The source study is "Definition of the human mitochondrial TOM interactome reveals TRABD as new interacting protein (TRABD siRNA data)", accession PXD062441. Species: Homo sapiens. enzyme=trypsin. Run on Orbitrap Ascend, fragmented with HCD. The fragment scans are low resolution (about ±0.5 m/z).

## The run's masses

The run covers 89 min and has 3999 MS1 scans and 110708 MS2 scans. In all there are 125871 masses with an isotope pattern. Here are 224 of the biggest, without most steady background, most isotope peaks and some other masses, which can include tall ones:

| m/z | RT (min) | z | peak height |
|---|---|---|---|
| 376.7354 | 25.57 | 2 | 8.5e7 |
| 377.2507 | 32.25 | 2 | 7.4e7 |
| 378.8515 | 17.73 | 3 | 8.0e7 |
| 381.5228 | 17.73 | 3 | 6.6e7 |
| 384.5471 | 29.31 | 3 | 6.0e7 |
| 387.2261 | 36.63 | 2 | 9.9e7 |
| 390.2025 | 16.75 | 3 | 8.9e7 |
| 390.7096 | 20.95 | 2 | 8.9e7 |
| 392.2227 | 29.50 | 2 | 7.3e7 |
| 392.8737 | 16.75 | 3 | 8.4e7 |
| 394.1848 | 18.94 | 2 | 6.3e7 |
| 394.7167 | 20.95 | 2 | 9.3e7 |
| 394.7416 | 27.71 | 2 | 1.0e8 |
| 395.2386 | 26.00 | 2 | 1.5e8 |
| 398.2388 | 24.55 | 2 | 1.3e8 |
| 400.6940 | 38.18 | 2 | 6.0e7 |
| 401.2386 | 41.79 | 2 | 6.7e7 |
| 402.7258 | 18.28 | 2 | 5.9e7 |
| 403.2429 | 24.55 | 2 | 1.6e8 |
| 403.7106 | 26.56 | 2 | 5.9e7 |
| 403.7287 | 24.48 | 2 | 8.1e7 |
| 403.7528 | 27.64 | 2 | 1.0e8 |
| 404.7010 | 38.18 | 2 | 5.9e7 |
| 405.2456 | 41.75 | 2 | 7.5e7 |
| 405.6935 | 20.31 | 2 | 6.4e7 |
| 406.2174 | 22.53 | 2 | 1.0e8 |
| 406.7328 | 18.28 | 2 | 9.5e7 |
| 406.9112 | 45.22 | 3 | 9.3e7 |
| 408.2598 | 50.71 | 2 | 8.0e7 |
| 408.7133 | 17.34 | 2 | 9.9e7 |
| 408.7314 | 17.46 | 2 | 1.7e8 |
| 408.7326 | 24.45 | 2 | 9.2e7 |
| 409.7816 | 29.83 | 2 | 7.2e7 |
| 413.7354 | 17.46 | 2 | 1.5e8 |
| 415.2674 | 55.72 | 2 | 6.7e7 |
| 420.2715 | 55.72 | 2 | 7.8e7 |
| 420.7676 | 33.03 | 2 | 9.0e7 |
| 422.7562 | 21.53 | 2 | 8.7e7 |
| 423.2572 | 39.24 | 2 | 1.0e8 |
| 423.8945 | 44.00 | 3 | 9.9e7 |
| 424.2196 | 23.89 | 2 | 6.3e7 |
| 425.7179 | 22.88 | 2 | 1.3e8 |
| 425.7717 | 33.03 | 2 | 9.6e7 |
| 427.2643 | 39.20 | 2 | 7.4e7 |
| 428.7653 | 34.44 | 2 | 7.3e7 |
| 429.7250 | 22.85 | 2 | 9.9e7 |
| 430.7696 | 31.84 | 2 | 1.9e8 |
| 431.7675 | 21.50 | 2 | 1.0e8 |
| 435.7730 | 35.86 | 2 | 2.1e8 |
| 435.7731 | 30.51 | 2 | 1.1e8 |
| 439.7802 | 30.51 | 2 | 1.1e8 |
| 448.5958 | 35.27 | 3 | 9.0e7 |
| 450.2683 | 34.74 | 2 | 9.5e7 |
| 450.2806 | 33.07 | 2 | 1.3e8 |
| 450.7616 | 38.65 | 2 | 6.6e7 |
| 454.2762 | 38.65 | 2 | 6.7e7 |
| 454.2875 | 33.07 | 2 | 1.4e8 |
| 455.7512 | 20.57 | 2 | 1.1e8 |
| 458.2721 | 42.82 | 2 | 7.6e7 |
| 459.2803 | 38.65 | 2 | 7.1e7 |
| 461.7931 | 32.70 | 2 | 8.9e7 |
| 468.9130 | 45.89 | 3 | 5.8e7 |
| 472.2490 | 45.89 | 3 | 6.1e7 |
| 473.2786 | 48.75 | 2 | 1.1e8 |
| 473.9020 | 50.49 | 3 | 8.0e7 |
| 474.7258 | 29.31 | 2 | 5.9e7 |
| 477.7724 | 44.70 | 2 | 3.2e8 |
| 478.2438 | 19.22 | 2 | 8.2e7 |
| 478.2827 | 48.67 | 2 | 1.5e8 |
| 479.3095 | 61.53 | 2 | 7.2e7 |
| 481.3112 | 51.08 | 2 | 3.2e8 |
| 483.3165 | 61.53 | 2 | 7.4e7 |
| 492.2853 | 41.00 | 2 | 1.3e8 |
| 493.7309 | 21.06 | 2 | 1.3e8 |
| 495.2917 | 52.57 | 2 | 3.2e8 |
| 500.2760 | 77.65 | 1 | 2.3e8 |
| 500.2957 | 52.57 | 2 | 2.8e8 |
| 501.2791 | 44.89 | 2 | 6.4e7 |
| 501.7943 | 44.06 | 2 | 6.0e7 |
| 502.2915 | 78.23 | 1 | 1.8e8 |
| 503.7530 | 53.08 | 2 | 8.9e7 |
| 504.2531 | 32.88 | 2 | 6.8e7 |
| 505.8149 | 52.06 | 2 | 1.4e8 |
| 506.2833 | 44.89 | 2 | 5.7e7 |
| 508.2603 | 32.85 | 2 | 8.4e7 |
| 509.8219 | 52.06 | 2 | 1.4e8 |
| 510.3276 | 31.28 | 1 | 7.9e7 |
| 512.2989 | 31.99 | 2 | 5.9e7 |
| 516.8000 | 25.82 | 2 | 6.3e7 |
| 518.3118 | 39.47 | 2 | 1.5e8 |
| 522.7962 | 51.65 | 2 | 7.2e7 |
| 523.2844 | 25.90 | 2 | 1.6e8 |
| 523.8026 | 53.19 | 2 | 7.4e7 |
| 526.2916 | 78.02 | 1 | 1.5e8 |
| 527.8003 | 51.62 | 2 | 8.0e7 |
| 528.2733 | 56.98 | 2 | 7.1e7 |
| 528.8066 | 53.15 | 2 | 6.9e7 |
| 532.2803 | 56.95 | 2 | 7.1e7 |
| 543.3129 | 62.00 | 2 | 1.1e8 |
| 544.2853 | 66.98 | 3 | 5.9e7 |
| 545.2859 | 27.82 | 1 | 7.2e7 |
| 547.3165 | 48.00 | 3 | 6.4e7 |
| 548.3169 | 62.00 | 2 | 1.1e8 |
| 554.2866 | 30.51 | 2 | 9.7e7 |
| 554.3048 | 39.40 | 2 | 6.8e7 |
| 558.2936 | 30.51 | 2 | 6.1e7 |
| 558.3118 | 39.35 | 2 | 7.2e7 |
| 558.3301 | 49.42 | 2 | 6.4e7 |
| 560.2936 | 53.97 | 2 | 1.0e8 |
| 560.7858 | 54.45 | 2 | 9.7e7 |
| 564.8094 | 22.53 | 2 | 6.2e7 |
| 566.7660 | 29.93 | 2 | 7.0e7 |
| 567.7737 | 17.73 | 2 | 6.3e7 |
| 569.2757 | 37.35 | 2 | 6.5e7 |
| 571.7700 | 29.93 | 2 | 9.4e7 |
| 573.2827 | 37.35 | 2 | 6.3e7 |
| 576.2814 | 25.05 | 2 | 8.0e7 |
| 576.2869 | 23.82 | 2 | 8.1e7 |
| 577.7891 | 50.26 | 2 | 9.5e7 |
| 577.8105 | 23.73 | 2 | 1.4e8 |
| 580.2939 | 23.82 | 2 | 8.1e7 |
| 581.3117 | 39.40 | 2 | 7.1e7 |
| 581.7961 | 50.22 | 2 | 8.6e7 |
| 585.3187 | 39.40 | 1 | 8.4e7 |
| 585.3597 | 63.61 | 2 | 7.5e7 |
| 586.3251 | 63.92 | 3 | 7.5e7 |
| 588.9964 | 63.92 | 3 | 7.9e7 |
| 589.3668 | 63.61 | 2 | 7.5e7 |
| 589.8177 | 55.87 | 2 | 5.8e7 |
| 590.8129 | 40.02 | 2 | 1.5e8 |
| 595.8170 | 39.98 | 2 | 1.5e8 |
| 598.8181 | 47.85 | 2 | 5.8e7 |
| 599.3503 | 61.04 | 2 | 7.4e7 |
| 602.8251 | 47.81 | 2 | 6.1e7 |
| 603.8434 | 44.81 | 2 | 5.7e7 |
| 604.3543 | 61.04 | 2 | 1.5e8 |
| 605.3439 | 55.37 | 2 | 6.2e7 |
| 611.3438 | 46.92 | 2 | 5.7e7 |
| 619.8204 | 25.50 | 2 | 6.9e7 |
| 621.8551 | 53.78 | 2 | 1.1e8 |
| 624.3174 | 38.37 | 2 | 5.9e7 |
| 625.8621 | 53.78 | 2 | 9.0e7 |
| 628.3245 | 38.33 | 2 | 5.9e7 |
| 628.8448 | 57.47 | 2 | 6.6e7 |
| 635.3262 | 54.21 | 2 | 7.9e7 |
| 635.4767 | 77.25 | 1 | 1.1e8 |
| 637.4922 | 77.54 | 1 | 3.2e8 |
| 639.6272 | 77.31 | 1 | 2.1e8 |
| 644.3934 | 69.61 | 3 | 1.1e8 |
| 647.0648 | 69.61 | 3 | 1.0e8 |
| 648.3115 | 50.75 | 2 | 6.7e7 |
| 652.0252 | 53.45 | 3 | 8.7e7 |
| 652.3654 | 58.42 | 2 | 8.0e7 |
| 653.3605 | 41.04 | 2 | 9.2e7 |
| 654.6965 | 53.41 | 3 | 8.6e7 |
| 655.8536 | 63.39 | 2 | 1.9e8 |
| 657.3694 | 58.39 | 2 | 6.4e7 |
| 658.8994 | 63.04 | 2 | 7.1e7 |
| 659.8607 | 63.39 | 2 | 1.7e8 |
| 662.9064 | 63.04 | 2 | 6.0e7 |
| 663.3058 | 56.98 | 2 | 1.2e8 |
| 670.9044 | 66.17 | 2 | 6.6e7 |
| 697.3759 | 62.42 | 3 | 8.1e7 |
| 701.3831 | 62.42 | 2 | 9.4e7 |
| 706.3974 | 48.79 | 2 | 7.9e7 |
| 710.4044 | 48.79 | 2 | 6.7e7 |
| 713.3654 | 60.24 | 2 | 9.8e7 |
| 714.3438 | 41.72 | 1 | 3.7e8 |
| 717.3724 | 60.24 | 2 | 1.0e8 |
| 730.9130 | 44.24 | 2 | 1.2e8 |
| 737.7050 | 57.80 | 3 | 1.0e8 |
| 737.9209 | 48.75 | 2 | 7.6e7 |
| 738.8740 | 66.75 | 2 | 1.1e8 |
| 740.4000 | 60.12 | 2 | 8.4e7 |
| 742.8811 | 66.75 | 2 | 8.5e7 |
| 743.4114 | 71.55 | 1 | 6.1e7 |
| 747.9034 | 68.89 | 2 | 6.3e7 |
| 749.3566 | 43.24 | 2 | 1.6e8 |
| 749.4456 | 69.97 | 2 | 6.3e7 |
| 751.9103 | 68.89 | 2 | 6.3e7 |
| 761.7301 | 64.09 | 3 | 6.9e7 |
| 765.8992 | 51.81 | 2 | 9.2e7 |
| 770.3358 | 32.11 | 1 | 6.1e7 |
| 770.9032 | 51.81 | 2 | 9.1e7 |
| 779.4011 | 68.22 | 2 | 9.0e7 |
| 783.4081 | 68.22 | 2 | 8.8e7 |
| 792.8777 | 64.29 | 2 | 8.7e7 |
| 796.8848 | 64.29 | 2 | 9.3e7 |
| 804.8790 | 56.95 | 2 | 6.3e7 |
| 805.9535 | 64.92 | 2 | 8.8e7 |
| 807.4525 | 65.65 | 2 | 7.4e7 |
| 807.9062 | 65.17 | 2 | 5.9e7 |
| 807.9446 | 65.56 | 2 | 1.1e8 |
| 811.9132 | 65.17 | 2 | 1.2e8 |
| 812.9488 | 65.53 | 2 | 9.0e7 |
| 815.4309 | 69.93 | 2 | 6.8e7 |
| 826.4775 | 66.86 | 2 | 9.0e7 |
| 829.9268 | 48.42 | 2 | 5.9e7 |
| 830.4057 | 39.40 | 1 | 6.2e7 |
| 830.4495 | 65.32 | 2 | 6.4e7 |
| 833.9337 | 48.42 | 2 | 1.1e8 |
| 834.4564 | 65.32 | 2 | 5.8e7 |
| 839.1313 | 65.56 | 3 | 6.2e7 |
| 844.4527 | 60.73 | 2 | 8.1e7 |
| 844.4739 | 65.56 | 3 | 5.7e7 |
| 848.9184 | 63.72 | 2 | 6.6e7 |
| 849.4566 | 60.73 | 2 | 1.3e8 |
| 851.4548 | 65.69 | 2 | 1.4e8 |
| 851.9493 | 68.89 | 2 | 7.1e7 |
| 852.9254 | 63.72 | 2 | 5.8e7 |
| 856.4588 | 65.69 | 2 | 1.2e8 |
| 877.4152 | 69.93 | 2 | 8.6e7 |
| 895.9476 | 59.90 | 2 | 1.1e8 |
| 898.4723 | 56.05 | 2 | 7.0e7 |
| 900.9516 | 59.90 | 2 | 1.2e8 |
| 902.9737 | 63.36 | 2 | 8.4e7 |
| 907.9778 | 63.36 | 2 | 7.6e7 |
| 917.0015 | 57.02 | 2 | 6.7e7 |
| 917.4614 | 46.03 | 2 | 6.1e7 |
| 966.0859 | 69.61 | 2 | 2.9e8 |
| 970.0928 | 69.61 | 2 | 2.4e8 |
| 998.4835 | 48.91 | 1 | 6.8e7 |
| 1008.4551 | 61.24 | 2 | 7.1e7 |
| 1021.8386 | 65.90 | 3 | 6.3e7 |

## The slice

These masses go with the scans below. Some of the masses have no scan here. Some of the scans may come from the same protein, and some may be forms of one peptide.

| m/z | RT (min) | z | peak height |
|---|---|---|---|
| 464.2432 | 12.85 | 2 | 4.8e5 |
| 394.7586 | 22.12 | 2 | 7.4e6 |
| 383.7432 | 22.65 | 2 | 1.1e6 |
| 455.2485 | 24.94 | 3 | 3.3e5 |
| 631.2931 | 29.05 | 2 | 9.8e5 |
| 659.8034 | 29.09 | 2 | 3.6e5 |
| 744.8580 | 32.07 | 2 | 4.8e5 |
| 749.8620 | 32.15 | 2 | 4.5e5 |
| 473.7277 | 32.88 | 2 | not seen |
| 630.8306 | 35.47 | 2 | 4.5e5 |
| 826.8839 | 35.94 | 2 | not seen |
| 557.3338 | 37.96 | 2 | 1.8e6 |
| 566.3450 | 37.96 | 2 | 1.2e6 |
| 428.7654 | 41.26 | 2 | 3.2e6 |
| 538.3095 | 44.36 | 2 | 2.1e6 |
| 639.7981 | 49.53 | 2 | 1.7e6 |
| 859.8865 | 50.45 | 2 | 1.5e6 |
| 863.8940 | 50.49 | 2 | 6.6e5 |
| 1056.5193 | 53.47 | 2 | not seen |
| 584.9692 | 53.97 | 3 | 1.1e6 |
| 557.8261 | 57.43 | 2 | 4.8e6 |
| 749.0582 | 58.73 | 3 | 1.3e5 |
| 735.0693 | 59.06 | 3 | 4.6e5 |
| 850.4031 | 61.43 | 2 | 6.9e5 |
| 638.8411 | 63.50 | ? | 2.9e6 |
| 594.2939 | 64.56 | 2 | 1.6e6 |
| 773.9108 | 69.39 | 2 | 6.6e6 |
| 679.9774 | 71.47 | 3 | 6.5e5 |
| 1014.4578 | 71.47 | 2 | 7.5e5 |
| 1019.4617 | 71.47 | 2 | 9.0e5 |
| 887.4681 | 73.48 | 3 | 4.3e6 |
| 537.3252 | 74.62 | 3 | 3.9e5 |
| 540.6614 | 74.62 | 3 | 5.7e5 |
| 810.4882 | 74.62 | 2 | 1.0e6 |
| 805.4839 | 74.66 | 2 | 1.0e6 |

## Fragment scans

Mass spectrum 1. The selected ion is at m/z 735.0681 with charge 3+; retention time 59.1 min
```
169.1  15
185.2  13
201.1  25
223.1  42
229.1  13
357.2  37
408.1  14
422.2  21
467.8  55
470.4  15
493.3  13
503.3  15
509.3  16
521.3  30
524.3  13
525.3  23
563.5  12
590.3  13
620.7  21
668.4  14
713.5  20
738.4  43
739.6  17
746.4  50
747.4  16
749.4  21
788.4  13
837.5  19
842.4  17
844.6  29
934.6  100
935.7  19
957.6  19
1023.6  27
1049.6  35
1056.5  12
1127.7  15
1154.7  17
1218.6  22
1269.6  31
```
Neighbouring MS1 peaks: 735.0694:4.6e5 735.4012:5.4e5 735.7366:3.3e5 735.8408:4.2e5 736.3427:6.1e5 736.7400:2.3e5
Leading candidate: LAQAHPAGPPTLDPVNDLQLK(+8.01)
Match confidence: secure
Peak annotations: 509.3 (y4) | 738.4 (y6) | 837.5 (y7) | 934.6 (y8) | 467.8 (y8 2+) | 1049.6 (y9) | 525.3 (y9 2+) | 842.4 (y16 2+) | 185.2 (b2) | 746.4 (b8) | 422.2 (b9 2+) | 1154.7 (b12) | 1269.6 (b13) | 503.3 (b5-H2O) | 493.3 (a5) | 590.3 (a6) | 521.3 (b5 or b11 2+) | 747.4 (b8 isotope) | 935.7 (y8 isotope)

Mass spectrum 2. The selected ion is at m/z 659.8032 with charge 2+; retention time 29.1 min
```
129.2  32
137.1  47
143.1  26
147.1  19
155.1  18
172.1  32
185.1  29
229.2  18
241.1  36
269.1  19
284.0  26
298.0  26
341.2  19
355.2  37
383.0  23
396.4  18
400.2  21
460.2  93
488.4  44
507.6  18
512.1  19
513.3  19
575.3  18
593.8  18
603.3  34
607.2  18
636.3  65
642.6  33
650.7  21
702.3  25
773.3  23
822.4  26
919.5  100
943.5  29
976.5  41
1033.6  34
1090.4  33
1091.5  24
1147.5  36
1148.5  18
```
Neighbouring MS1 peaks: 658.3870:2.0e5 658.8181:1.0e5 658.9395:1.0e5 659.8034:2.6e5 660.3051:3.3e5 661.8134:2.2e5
Leading candidate: (+57.02)-GGGGGGPGEGFDVAK
Match confidence: uncertain
Peak annotations: 147.1 (y1) | 636.3 (y6) | 822.4 (y8) | 919.5 (y9) | 460.2 (y9 2+) | 976.5 (y10) | 1033.6 (y11) | 1090.4 (y12) | 1147.5 (y13) | 172.1 (b2) | 229.2 (b3) | 400.2 (b6) | 129.2 (y1-H2O) | 593.8 (y14-H2O 2+) | 650.7 (prec-H2O 2+) | 1091.5 (y12 isotope) | 1148.5 (y13 isotope)

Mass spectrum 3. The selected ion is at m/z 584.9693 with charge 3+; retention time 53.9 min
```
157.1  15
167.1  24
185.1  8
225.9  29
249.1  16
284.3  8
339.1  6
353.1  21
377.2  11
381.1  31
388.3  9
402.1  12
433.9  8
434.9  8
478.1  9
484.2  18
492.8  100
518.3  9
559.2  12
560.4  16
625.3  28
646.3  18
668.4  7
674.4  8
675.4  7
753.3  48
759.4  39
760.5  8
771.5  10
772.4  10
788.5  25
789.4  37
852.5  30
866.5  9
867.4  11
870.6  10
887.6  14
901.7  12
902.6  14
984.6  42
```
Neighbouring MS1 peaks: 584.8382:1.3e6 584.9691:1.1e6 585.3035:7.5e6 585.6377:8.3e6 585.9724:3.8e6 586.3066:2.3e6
Leading candidate: no confident match

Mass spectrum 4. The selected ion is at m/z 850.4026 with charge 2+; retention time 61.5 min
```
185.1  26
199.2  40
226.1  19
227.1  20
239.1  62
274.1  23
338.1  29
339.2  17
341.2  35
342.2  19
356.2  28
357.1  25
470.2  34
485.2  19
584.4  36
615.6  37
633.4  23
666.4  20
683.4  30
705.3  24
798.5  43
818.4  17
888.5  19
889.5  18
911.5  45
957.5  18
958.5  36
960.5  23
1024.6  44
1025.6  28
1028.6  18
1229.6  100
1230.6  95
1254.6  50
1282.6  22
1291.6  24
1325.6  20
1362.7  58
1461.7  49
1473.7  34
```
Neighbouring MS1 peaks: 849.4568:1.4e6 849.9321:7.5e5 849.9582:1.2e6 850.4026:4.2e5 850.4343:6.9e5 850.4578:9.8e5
Leading candidate: SDATADDLIDVVEGNR(+10.01)
Match confidence: secure
Peak annotations: 356.2 (y3) | 485.2 (y4) | 584.4 (y5) | 683.4 (y6) | 798.5 (y7) | 911.5 (y8) | 1024.6 (y9) | 1254.6 (y11) | 1325.6 (y12) | 274.1 (b3) | 338.1 (y3-H2O) | 666.4 (y6-NH3) | 185.1 (b2-H2O or y1) | 1025.6 (y9 isotope)

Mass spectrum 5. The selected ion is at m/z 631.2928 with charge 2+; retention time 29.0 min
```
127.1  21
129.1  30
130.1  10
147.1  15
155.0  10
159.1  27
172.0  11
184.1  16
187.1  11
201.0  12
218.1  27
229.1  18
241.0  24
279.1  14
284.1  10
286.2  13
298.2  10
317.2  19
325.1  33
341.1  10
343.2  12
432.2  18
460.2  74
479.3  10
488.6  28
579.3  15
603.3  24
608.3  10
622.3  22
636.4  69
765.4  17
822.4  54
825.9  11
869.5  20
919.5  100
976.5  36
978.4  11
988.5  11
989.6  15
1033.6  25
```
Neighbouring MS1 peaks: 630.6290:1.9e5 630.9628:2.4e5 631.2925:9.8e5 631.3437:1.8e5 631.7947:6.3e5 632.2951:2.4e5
Leading candidate: GGGGGGPGEGFDVAK
Match confidence: secure
Peak annotations: 147.1 (y1) | 218.1 (y2) | 317.2 (y3) | 432.2 (y4) | 579.3 (y5) | 636.4 (y6) | 765.4 (y7) | 822.4 (y8) | 919.5 (y9) | 460.2 (y9 2+) | 976.5 (y10) | 1033.6 (y11) | 172.0 (b3) | 229.1 (b4) | 286.2 (b5) | 343.2 (b6) | 129.1 (y1-H2O) | 325.1 (b6-H2O) | 479.3 (b8-H2O) | 608.3 (b9-H2O) | 622.3 (prec-H2O 2+)

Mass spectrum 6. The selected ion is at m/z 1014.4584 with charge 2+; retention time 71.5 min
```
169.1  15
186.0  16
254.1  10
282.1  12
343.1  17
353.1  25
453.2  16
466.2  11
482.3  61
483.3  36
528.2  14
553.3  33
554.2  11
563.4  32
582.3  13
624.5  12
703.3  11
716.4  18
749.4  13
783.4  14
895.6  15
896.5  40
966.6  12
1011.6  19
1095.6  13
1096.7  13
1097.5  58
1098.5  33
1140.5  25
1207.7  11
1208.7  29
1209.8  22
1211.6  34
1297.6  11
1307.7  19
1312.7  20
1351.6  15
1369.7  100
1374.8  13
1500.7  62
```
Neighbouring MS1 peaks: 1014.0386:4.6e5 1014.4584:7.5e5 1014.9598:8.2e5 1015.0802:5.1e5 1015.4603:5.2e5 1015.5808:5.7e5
Leading candidate: GQNDLMGTAEDFADQFLR
Match confidence: secure
Peak annotations: 563.4 (y4) | 749.4 (y6) | 896.5 (y7) | 1011.6 (y8) | 1140.5 (y9) | 1211.6 (y10) | 1312.7 (y11) | 1369.7 (y12) | 1500.7 (y13) | 186.0 (b2) | 528.2 (b5) | 716.4 (b7) | 1351.6 (y12-H2O) | 169.1 (b2-NH3) | 282.1 (b3-H2O)

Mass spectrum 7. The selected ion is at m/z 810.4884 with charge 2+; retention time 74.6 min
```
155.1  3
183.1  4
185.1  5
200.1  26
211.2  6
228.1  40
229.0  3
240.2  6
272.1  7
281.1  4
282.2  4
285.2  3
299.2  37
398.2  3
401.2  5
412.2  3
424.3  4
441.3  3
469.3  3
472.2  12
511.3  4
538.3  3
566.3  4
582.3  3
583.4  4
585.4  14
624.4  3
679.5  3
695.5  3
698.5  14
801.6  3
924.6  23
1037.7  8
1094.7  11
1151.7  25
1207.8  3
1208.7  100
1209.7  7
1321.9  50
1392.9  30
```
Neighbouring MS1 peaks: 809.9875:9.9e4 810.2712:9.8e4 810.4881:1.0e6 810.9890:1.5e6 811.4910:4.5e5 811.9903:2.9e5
Leading candidate: NLALGGGLLLLLAESR(+10.01)
Match confidence: secure
Peak annotations: 185.1 (y1) | 272.1 (y2) | 401.2 (y3) | 472.2 (y4) | 585.4 (y5) | 698.5 (y6) | 924.6 (y8) | 1037.7 (y9) | 1094.7 (y10) | 1151.7 (y11) | 1208.7 (y12) | 1321.9 (y13) | 1392.9 (y14) | 228.1 (b2) | 299.2 (b3) | 412.2 (b4) | 469.3 (b5) | 583.4 (b7) | 211.2 (b2-NH3) | 281.1 (b3-H2O) | 282.2 (b3-NH3) | 566.3 (b7-NH3) | 679.5 (b8-NH3) | 200.1 (a2) | 441.3 (a5) | 801.6 (prec-H2O 2+) | 1209.7 (y12 isotope)

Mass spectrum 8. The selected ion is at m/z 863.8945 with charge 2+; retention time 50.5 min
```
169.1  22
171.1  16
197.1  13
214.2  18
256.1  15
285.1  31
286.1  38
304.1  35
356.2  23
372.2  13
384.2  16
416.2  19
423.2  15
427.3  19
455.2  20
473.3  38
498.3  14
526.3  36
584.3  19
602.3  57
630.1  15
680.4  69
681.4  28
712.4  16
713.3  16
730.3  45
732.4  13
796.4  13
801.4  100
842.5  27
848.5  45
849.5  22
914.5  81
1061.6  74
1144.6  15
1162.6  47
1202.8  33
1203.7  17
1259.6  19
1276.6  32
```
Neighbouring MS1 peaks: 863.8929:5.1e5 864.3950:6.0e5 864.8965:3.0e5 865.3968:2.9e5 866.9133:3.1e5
Leading candidate: TSDFNTFLAQEGC(+57.02)TK(+8.01)
Match confidence: secure
Peak annotations: 256.1 (y2) | 416.2 (y3) | 473.3 (y4) | 602.3 (y5) | 730.3 (y6) | 801.4 (y7) | 914.5 (y8) | 1061.6 (y9) | 1162.6 (y10) | 1276.6 (y11) | 304.1 (b3) | 455.2 (y4-H2O) | 584.3 (y5-H2O) | 713.3 (y6-NH3) | 1144.6 (y10-H2O) | 1259.6 (y11-NH3) | 630.1 (y11-H2O 2+) | 171.1 (b2-H2O) | 286.1 (b3-H2O) | 796.4 (b7-NH3) | 423.2 (a4) | 712.4 (y12 2+ or y6-H2O)

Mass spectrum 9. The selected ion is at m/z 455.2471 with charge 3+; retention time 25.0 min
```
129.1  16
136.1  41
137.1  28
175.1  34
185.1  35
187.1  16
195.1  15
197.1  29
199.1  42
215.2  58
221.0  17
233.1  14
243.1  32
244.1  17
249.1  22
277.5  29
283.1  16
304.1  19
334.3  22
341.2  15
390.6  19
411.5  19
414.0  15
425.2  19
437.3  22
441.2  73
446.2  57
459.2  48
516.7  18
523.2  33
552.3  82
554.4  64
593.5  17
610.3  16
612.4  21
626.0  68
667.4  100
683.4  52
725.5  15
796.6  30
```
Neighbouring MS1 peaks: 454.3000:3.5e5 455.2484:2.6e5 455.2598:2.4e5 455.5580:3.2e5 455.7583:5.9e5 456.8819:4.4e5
Leading candidate: TVDTK(+8.01)QAQDLAR(+10.01)
Match confidence: probable
Peak annotations: 185.1 (y1) | 612.4 (y5) | 683.4 (y6) | 277.5 (b5 2+) | 341.2 (b6 2+) | 441.2 (b8 2+)

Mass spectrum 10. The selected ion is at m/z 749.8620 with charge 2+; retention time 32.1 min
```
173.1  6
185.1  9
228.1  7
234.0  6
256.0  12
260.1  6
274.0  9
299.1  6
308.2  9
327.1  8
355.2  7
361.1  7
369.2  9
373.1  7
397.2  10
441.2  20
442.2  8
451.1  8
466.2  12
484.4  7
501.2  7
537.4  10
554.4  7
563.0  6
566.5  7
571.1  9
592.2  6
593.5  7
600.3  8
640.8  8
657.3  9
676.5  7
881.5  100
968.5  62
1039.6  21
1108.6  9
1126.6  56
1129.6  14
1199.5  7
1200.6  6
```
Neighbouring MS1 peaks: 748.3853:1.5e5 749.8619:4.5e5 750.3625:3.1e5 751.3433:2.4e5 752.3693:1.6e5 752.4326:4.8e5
Leading candidate: GDTVSASPC(+57.02)SAPLAR(+10.01)
Match confidence: secure
Peak annotations: 185.1 (y1) | 369.2 (y3) | 466.2 (y4) | 537.4 (y5) | 881.5 (y8) | 441.2 (y8 2+) | 968.5 (y9) | 1039.6 (y10) | 1126.6 (y11) | 173.1 (b2) | 274.0 (b3) | 373.1 (b4) | 1108.6 (y11-H2O) | 355.2 (b4-H2O) | 600.3 (b7-H2O) | 256.0 (b3-H2O or y2)

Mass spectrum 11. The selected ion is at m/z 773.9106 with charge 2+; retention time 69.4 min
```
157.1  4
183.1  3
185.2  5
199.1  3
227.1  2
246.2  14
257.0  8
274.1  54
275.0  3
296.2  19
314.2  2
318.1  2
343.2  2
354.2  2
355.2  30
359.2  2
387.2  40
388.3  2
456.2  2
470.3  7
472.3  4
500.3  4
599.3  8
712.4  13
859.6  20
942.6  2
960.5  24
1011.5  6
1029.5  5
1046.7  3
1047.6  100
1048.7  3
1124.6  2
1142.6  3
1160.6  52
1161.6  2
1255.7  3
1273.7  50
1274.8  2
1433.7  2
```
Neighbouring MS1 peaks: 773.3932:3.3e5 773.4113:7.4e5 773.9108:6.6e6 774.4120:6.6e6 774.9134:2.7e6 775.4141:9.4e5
Leading candidate: LC(+57.02)LISTFLEDGIR(+10.01)
Match confidence: secure
Peak annotations: 185.2 (y1) | 355.2 (y3) | 470.3 (y4) | 599.3 (y5) | 712.4 (y6) | 859.6 (y7) | 960.5 (y8) | 1047.6 (y9) | 1160.6 (y10) | 1273.7 (y11) | 1433.7 (y12) | 274.1 (b2) | 387.2 (b3) | 500.3 (b4) | 942.6 (y8-H2O) | 1029.5 (y9-H2O) | 1142.6 (y10-H2O) | 1255.7 (y11-H2O) | 257.0 (b2-NH3) | 246.2 (a2) | 359.2 (a3) | 472.3 (a4) | 388.3 (b3 isotope) | 1048.7 (y9 isotope) | 1161.6 (y10 isotope) | 1274.8 (y11 isotope)

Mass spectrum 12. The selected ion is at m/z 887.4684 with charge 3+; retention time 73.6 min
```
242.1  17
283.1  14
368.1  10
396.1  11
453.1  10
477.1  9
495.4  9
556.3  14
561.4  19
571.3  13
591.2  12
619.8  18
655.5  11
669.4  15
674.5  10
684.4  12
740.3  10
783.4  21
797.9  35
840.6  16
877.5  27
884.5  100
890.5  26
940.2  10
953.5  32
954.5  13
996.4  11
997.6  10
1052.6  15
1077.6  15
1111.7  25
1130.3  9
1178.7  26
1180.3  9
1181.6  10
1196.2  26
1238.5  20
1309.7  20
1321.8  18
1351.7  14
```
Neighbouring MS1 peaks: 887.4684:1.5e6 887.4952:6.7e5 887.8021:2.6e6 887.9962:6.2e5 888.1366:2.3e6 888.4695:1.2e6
Leading candidate: QPVHHAAVLGLEVMEK(+8.01)ENLEGVSR(+10.01)
Match confidence: favoured
Peak annotations: 1178.7 (y10) | 1309.7 (y11) | 655.5 (y11 2+) | 840.6 (b8) | 953.5 (b9) | 1351.7 (b13) | 1052.6 (b19 2+) | 1238.5 (b23 2+) | 571.3 (a5) | 996.4 (y18 2+ or b18 2+) | 954.5 (b9 isotope)

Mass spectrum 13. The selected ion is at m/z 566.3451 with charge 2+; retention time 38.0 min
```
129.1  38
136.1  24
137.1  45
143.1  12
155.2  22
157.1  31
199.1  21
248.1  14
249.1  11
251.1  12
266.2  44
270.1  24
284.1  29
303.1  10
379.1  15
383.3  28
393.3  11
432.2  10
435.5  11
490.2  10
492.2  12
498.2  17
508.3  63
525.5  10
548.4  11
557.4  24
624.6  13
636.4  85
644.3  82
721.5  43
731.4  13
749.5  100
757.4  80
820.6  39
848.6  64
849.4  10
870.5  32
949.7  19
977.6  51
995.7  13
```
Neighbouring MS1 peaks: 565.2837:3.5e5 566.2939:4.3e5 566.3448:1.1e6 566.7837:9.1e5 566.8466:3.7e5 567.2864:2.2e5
Leading candidate: R(+10.01)LLDQIVEK(+8.01)
Match confidence: secure
Peak annotations: 155.2 (y1) | 284.1 (y2) | 383.3 (y3) | 393.3 (b3) | 508.3 (b4) | 636.4 (b5) | 749.5 (b6) | 848.6 (b7) | 977.6 (b8) | 137.1 (y1-H2O) | 731.4 (b6-H2O) | 557.4 (prec-H2O 2+) | 849.4 (b7 isotope)

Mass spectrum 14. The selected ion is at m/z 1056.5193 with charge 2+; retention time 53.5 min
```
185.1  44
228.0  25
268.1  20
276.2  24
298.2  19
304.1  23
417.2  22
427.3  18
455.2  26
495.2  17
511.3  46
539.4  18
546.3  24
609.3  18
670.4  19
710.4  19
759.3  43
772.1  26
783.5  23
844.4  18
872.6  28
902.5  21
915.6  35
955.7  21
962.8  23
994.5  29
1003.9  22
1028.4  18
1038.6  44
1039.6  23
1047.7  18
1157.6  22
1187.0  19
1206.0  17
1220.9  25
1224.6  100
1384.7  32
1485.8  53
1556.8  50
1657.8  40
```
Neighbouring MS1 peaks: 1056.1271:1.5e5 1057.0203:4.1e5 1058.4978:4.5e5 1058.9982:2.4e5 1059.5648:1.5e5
Leading candidate: GGINLTATC(+57.02)PQSELDAETVK(+8.01)
Match confidence: probable
Peak annotations: 670.4 (y6) | 783.5 (y7) | 1224.6 (y11) | 1384.7 (y12) | 1485.8 (y13) | 1556.8 (y14) | 1657.8 (y15) | 228.0 (b3) | 455.2 (b5) | 539.4 (b6-NH3) | 609.3 (b7-H2O) | 710.4 (b8-H2O) | 427.3 (a5) | 1047.7 (prec-H2O 2+)

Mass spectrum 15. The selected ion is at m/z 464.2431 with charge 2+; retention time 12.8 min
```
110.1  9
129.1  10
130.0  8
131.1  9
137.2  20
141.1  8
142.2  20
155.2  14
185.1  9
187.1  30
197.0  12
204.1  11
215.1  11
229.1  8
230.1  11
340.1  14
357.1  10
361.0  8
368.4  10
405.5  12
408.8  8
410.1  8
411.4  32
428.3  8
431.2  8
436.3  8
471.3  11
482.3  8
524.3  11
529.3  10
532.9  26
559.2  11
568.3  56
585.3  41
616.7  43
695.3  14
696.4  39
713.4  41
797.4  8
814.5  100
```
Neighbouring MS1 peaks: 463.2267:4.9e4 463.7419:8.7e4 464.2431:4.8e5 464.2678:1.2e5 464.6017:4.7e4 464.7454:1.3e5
Leading candidate: ITQNNAMK(+8.01)
Match confidence: secure
Peak annotations: 155.2 (y1) | 471.3 (y4) | 585.3 (y5) | 713.4 (y6) | 814.5 (y7) | 215.1 (b2) | 137.2 (y1-H2O) | 340.1 (y3-NH3) | 568.3 (y5-NH3) | 695.3 (y6-H2O) | 696.4 (y6-NH3) | 797.4 (y7-NH3) | 197.0 (b2-H2O) | 187.1 (a2) | 357.1 (y3 or y6 2+)

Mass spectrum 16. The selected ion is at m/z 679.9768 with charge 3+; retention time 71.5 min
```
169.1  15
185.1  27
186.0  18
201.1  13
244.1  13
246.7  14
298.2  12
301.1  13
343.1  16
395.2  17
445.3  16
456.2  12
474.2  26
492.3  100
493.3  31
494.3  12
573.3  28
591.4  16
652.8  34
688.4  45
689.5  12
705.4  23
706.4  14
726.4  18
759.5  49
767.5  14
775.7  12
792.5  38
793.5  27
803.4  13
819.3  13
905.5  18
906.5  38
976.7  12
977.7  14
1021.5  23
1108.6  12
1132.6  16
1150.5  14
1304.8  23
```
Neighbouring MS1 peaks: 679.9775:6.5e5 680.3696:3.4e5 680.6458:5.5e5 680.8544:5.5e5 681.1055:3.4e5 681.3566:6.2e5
Compared with scan 6, the neutral mass is about 10.01 Da heavier. Moved by the same mass: that scan's y4 to 573.3, y6 to 759.5, y7 to 906.5, y8 to 1021.5, y9 to 1150.5.
Leading candidate: GQNDLMGTAEDFADQFLR(+10.01)
Match confidence: secure
Peak annotations: 185.1 (y1) | 298.2 (y2) | 445.3 (y3) | 573.3 (y4) | 688.4 (y5) | 759.5 (y6) | 906.5 (y7) | 1021.5 (y8) | 1150.5 (y9) | 652.8 (y11-H2O 2+) | 803.4 (y14-H2O 2+) | 169.1 (b2-NH3) | 1132.6 (b11 or y9-H2O) | 689.5 (y5 isotope)

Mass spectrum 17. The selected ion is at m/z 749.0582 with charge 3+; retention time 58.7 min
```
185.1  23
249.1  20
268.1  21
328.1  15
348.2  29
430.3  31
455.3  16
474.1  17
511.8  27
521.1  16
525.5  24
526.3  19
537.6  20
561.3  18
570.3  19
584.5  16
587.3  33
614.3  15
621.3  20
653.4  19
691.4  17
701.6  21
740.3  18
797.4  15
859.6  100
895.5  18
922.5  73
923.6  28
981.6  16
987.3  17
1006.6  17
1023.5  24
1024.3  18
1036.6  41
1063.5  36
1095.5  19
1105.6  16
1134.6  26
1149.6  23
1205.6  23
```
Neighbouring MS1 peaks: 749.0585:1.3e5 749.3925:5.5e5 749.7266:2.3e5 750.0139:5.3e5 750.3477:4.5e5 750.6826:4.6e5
Leading candidate: AAGC(+57.02)NIPVASVAAGFPAGQTHLK(+8.01)
Match confidence: probable
Peak annotations: 268.1 (y2) | 691.4 (y6) | 859.6 (y8) | 430.3 (y8 2+) | 1006.6 (y9) | 1063.5 (y10) | 1134.6 (y11) | 1205.6 (y12) | 474.1 (b5) | 587.3 (b6) | 521.1 (b11 2+) | 570.3 (b6-NH3) | 511.8 (b11-H2O 2+) | 797.4 (b18-H2O 2+) | 1023.5 (y20 2+ or b11-NH3)

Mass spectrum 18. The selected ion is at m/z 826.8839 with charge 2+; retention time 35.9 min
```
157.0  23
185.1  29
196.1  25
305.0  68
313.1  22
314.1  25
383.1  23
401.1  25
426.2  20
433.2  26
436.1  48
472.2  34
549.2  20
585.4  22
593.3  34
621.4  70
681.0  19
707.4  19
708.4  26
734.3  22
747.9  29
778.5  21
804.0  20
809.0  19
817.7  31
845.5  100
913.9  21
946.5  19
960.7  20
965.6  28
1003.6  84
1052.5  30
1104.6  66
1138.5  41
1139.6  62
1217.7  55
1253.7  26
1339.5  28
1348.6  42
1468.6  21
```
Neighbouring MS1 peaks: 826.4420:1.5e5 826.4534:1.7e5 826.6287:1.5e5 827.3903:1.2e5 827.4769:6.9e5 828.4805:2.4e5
Leading candidate: (+57.02)-SC(+57.02)MLTGTPESVQSAK
Match confidence: uncertain
Alternative assignments: SC(+57.02)M(+57.02)LTGTPESVQSAK [outside chance]
Peak annotations for the first candidate: 433.2 (y4) | 845.5 (y8) | 946.5 (y9) | 1003.6 (y10) | 1104.6 (y11) | 1217.7 (y12) | 305.0 (b2) | 436.1 (b3) | 549.2 (b4) | 707.4 (b6) | 1348.6 (y13 or b12) | 817.7 (prec-H2O 2+)

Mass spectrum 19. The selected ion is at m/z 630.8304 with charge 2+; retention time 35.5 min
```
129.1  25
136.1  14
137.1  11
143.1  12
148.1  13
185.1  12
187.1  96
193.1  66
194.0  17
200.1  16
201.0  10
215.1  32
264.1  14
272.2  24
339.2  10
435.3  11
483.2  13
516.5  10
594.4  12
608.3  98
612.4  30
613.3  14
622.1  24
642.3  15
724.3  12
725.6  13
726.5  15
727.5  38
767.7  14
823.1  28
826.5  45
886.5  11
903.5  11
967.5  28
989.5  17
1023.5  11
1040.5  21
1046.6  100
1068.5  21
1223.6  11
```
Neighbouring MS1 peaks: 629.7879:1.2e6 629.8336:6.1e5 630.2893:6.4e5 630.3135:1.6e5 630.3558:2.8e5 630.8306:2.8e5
Leading candidate: TLGYVDEAGTVK(+8.01)
Match confidence: secure
Peak annotations: 483.2 (y5) | 612.4 (y6) | 727.5 (y7) | 826.5 (y8) | 1046.6 (y10) | 215.1 (b2) | 272.2 (b3) | 435.3 (b4) | 594.4 (y6-H2O) | 187.1 (a2) | 989.5 (y9 or b10-H2O) | 622.1 (prec-H2O 2+) | 136.1 (immonium Y) | 613.3 (y6 isotope)

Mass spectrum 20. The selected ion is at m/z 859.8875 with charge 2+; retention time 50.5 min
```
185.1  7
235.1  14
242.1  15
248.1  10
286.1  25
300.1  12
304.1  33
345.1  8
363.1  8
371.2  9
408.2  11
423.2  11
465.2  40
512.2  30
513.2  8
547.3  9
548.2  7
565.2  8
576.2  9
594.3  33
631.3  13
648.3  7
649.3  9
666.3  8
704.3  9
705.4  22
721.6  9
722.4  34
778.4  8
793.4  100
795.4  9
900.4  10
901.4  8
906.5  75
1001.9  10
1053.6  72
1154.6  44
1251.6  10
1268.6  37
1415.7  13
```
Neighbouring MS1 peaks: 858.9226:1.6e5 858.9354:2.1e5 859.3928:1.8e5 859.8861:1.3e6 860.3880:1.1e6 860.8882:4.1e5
Relative to scan 8, this peptide measures about 8.01 Da lighter. Recurring here: scan 8's b3. Shifted by that mass: that scan's y2 to 248.1, y3 to 408.2, y4 to 465.2, y5 to 594.3, y6 to 722.4.
Leading candidate: TSDFNTFLAQEGC(+57.02)TK
Match confidence: secure
Peak annotations: 248.1 (y2) | 408.2 (y3) | 465.2 (y4) | 594.3 (y5) | 722.4 (y6) | 793.4 (y7) | 906.5 (y8) | 1053.6 (y9) | 1154.6 (y10) | 1268.6 (y11) | 1415.7 (y12) | 304.1 (b3) | 565.2 (b5) | 666.3 (b6) | 576.2 (y5-H2O) | 704.3 (y6-H2O) | 705.4 (y6-NH3) | 1251.6 (y11-NH3) | 286.1 (b3-H2O) | 547.3 (b5-H2O) | 648.3 (b6-H2O) | 649.3 (b6-NH3) | 795.4 (b7-H2O) | 423.2 (a4)

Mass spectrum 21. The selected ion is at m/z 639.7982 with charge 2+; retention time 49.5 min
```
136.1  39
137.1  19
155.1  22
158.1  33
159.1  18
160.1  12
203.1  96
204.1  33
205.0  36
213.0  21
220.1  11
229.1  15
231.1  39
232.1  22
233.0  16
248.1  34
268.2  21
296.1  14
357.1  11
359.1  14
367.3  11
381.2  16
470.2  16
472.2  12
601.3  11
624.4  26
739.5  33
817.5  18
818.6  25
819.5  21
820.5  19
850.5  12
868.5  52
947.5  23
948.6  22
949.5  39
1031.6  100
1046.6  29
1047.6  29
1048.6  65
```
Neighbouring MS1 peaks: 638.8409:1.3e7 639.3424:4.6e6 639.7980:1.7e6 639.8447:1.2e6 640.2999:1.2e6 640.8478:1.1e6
Leading candidate: SC(+57.02)YEDGWLIK(+8.01)
Match confidence: secure
Peak annotations: 155.1 (y1) | 268.2 (y2) | 381.2 (y3) | 624.4 (y5) | 739.5 (y6) | 868.5 (y7) | 1031.6 (y8) | 248.1 (b2) | 850.5 (y7-H2O) | 220.1 (a2) | 136.1 (immonium Y) | 159.1 (immonium W)

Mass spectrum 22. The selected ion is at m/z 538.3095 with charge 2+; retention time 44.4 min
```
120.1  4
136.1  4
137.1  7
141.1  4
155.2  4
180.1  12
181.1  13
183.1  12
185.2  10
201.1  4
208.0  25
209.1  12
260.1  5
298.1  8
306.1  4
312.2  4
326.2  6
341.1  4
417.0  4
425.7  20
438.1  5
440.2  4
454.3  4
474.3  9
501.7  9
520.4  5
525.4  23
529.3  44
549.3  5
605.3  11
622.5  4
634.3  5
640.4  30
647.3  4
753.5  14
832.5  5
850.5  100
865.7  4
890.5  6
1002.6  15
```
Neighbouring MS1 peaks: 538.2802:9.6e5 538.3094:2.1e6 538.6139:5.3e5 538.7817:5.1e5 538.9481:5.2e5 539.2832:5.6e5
Leading candidate: QPPIDNIIR(+10.01)
Match confidence: secure
Peak annotations: 185.2 (y1) | 298.1 (y2) | 525.4 (y4) | 640.4 (y5) | 753.5 (y6) | 850.5 (y7) | 425.7 (y7 2+) | 474.3 (y8 2+) | 832.5 (y7-H2O) | 208.0 (b2-H2O) | 306.1 (b3-NH3) | 647.3 (b6-H2O) | 529.3 (prec-H2O 2+)

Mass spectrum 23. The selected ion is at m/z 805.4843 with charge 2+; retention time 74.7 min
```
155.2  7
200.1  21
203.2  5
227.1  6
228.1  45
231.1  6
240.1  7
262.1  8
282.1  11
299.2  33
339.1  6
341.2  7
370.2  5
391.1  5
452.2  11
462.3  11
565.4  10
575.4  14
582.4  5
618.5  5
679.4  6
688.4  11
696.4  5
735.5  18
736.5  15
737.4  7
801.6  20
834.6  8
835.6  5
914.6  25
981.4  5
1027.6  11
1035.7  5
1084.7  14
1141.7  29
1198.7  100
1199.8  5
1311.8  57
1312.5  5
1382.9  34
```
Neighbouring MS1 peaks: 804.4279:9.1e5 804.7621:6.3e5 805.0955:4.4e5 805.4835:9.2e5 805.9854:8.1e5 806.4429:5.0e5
Relative to scan 7, this peptide measures about 10.01 Da lighter. Shared peaks include scan 7's b2 and b3. Moved by the same mass: scan 7's y2 to 262.1, y3 to 391.1, y4 to 462.3, y5 to 575.4, y6 to 688.4.
Leading candidate: NLALGGGLLLLLAESR
Match confidence: secure
Peak annotations: 262.1 (y2) | 391.1 (y3) | 462.3 (y4) | 575.4 (y5) | 688.4 (y6) | 801.6 (y7) | 914.6 (y8) | 1027.6 (y9) | 1084.7 (y10) | 1141.7 (y11) | 1198.7 (y12) | 1311.8 (y13) | 1382.9 (y14) | 228.1 (b2) | 299.2 (b3) | 696.4 (b8) | 1035.7 (b11) | 282.1 (b3-NH3) | 452.2 (b5-NH3) | 565.4 (b7-H2O) | 679.4 (b8-NH3) | 200.1 (a2) | 1199.8 (y12 isotope)

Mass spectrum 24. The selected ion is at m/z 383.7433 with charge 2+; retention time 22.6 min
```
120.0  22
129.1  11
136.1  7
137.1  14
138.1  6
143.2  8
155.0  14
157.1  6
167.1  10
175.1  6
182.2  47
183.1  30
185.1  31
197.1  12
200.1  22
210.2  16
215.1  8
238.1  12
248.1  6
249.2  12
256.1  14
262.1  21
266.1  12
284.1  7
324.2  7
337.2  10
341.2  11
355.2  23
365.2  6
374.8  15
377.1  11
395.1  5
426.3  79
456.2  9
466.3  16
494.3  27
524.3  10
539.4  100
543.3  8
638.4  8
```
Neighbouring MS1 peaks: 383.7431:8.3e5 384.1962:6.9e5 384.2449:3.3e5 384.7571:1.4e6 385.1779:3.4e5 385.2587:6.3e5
Leading candidate: QVIAVAR(+10.01)
Match confidence: secure
Peak annotations: 185.1 (y1) | 256.1 (y2) | 355.2 (y3) | 426.3 (y4) | 539.4 (y5) | 638.4 (y6) | 341.2 (b3) | 167.1 (y1-H2O) | 238.1 (y2-H2O) | 337.2 (y3-H2O) | 210.2 (b2-H2O) | 324.2 (b3-NH3) | 395.1 (b4-NH3) | 494.3 (b5-NH3) | 200.1 (a2) | 374.8 (prec-H2O 2+)

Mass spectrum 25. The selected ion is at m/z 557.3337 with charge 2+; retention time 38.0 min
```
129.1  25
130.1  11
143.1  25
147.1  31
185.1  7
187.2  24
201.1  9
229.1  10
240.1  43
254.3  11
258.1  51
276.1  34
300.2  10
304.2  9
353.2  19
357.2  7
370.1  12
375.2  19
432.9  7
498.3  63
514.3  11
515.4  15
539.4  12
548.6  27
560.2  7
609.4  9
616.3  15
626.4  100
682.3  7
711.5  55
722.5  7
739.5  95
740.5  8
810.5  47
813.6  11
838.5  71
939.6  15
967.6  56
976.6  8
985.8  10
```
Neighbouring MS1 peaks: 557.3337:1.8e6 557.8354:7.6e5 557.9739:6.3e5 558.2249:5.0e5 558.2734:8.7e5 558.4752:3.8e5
Leading candidate: RLLDQIVEK
Match confidence: secure
Peak annotations: 147.1 (y1) | 276.1 (y2) | 375.2 (y3) | 616.3 (y5) | 498.3 (b4) | 626.4 (b5) | 739.5 (b6) | 838.5 (b7) | 967.6 (b8) | 609.4 (b5-NH3) | 722.5 (b6-NH3) | 129.1 (a1 or y1-H2O) | 939.6 (y8-H2O or a8) | 548.6 (prec-H2O 2+) | 740.5 (b6 isotope)

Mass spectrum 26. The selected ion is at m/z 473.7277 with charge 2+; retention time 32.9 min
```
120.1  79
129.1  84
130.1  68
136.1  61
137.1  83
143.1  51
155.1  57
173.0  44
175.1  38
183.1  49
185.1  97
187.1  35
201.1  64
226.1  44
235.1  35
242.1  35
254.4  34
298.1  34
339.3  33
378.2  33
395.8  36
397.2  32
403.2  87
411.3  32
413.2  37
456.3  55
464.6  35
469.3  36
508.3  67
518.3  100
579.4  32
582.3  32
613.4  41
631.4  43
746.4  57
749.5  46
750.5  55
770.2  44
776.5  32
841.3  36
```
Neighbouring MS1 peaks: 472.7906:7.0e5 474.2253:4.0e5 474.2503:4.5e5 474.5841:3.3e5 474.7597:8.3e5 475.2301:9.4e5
Leading candidate: EADLDFAR(+10.01)
Match confidence: secure
Peak annotations: 185.1 (y1) | 403.2 (y3) | 518.3 (y4) | 631.4 (y5) | 746.4 (y6) | 201.1 (b2) | 183.1 (b2-H2O) | 298.1 (b3-H2O) | 173.0 (a2) | 464.6 (prec-H2O 2+) | 120.1 (immonium F)

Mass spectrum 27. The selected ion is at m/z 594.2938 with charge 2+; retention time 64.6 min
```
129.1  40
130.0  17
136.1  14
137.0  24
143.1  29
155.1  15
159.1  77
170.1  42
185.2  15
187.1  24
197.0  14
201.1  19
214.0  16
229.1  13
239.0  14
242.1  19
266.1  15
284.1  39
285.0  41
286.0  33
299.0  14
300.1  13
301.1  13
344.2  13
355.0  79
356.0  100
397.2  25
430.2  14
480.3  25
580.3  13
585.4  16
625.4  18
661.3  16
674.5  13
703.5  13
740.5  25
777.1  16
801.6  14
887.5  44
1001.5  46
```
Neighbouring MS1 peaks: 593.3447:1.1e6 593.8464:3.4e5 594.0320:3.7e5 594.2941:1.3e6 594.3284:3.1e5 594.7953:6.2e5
Leading candidate: WNFDDLLEK(+8.01)
Match confidence: secure
Peak annotations: 155.1 (y1) | 284.1 (y2) | 397.2 (y3) | 625.4 (y5) | 740.5 (y6) | 887.5 (y7) | 1001.5 (y8) | 301.1 (b2) | 137.0 (y1-H2O) | 266.1 (y2-H2O) | 430.2 (b3-H2O) | 661.3 (b5-NH3) | 585.4 (prec-H2O 2+)

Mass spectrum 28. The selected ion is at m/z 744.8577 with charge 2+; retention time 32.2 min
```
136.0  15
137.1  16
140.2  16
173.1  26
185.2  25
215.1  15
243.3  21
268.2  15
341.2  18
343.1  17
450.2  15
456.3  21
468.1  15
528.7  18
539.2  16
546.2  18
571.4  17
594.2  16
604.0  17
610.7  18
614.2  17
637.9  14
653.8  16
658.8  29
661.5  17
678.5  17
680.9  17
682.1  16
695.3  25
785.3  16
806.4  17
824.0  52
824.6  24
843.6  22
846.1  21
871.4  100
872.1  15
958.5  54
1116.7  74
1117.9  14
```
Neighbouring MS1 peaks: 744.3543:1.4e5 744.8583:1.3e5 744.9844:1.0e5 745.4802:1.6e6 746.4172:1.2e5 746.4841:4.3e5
Relative to scan 10, this peptide measures about 10.01 Da lighter. Shared peaks include scan 10's b2. Moved by the same mass: that scan's y4 to 456.3, y8 to 871.4, y9 to 958.5, y11 to 1116.7.
Leading candidate: GDTVSASPC(+57.02)SAPLAR
Match confidence: probable
Peak annotations: 456.3 (y4) | 614.2 (y6) | 871.4 (y8) | 958.5 (y9) | 1116.7 (y11) | 658.8 (y13 2+) | 173.1 (b2) | 341.2 (y3-H2O)

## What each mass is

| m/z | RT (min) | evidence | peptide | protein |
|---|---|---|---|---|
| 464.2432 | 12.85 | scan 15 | ITQNNAMK(+8.01) | SNRPA |
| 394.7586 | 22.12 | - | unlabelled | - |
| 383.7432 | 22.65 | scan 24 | QVIAVAR(+10.01) | DRG1 (or a close relative) |
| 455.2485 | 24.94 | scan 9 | TVDTK(+8.01)QAQDLAR(+10.01) | KRAS |
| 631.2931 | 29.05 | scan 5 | GGGGGGPGEGFDVAK | DRG1 |
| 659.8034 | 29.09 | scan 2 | (+57.02)-GGGGGGPGEGFDVAK (only a guess) | DRG1, if the peptide is right |
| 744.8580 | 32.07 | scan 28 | GDTVSASPC(+57.02)SAPLAR | SKIC2 |
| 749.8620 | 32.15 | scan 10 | GDTVSASPC(+57.02)SAPLAR(+10.01) | SKIC2 |
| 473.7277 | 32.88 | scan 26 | EADLDFAR(+10.01) | EXOC4 |
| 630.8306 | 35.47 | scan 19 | TLGYVDEAGTVK(+8.01) | SKIC2 |
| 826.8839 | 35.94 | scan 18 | (+57.02)-SC(+57.02)MLTGTPESVQSAK (uncertain) | FUBP1, if the peptide is right |
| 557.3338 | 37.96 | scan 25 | RLLDQIVEK | FUBP1 |
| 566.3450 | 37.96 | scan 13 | R(+10.01)LLDQIVEK(+8.01) | FUBP1 |
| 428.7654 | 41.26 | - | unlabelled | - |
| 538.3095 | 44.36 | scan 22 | QPPIDNIIR(+10.01) | KPNA2 |
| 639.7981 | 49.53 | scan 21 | SC(+57.02)YEDGWLIK(+8.01) | GCSH |
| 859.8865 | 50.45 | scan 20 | TSDFNTFLAQEGC(+57.02)TK | CHORDC1 |
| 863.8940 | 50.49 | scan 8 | TSDFNTFLAQEGC(+57.02)TK(+8.01) | CHORDC1 |
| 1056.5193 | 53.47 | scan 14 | GGINLTATC(+57.02)PQSELDAETVK(+8.01) | DRG1 |
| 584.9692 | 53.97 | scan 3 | unlabelled | - |
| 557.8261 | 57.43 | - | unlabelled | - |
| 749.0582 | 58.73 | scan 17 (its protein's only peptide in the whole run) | AAGC(+57.02)NIPVASVAAGFPAGQTHLK(+8.01) | DERA (rests on one peptide) |
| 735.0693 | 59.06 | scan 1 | LAQAHPAGPPTLDPVNDLQLK(+8.01) | SKIC2 |
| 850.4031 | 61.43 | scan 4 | SDATADDLIDVVEGNR(+10.01) | DRG1 |
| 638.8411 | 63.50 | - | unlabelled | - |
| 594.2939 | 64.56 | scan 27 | WNFDDLLEK(+8.01) | DRG1 |
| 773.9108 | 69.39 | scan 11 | LC(+57.02)LISTFLEDGIR(+10.01) | SURF4 |
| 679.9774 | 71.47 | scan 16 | GQNDLMGTAEDFADQFLR(+10.01) | SURF4 |
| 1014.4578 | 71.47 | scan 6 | GQNDLMGTAEDFADQFLR | SURF4 |
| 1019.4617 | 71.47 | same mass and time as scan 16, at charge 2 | GQNDLMGTAEDFADQFLR(+10.01) | SURF4 |
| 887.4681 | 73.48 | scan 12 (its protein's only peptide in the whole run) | QPVHHAAVLGLEVMEK(+8.01)ENLEGVSR(+10.01) (uncertain) | ADRA1A, if the peptide is right (rests on one peptide) |
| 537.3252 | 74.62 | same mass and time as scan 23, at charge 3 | NLALGGGLLLLLAESR | SURF4 |
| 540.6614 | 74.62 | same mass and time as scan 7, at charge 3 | NLALGGGLLLLLAESR(+10.01) | SURF4 |
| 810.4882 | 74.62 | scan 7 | NLALGGGLLLLLAESR(+10.01) | SURF4 |
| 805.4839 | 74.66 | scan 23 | NLALGGGLLLLLAESR | SURF4 |

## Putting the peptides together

- Scans 1, 10, 19 and 28: 3 peptides of Superkiller complex protein 2 (SKIC2, Q15477). These scans cover residues 239-253, 971-991 and 1064-1075 of its 1246 residues.
- Scans 4, 5, 14, 24 and 27: 5 peptides of Developmentally-regulated GTP-binding protein 1 (DRG1, Q9Y295). These scans cover residues 47-61, 134-140, 187-206, 223-238 and 276-284 of its 367 residues. 1 of the peptides could also come from a close relative. Scan 2 may belong here too.
- Scans 6, 7, 11, 16 and 23: 3 peptides of Surfeit locus protein 4 (SURF4, O15260). These scans cover residues 2-19, 31-43 and 120-135 of its 269 residues.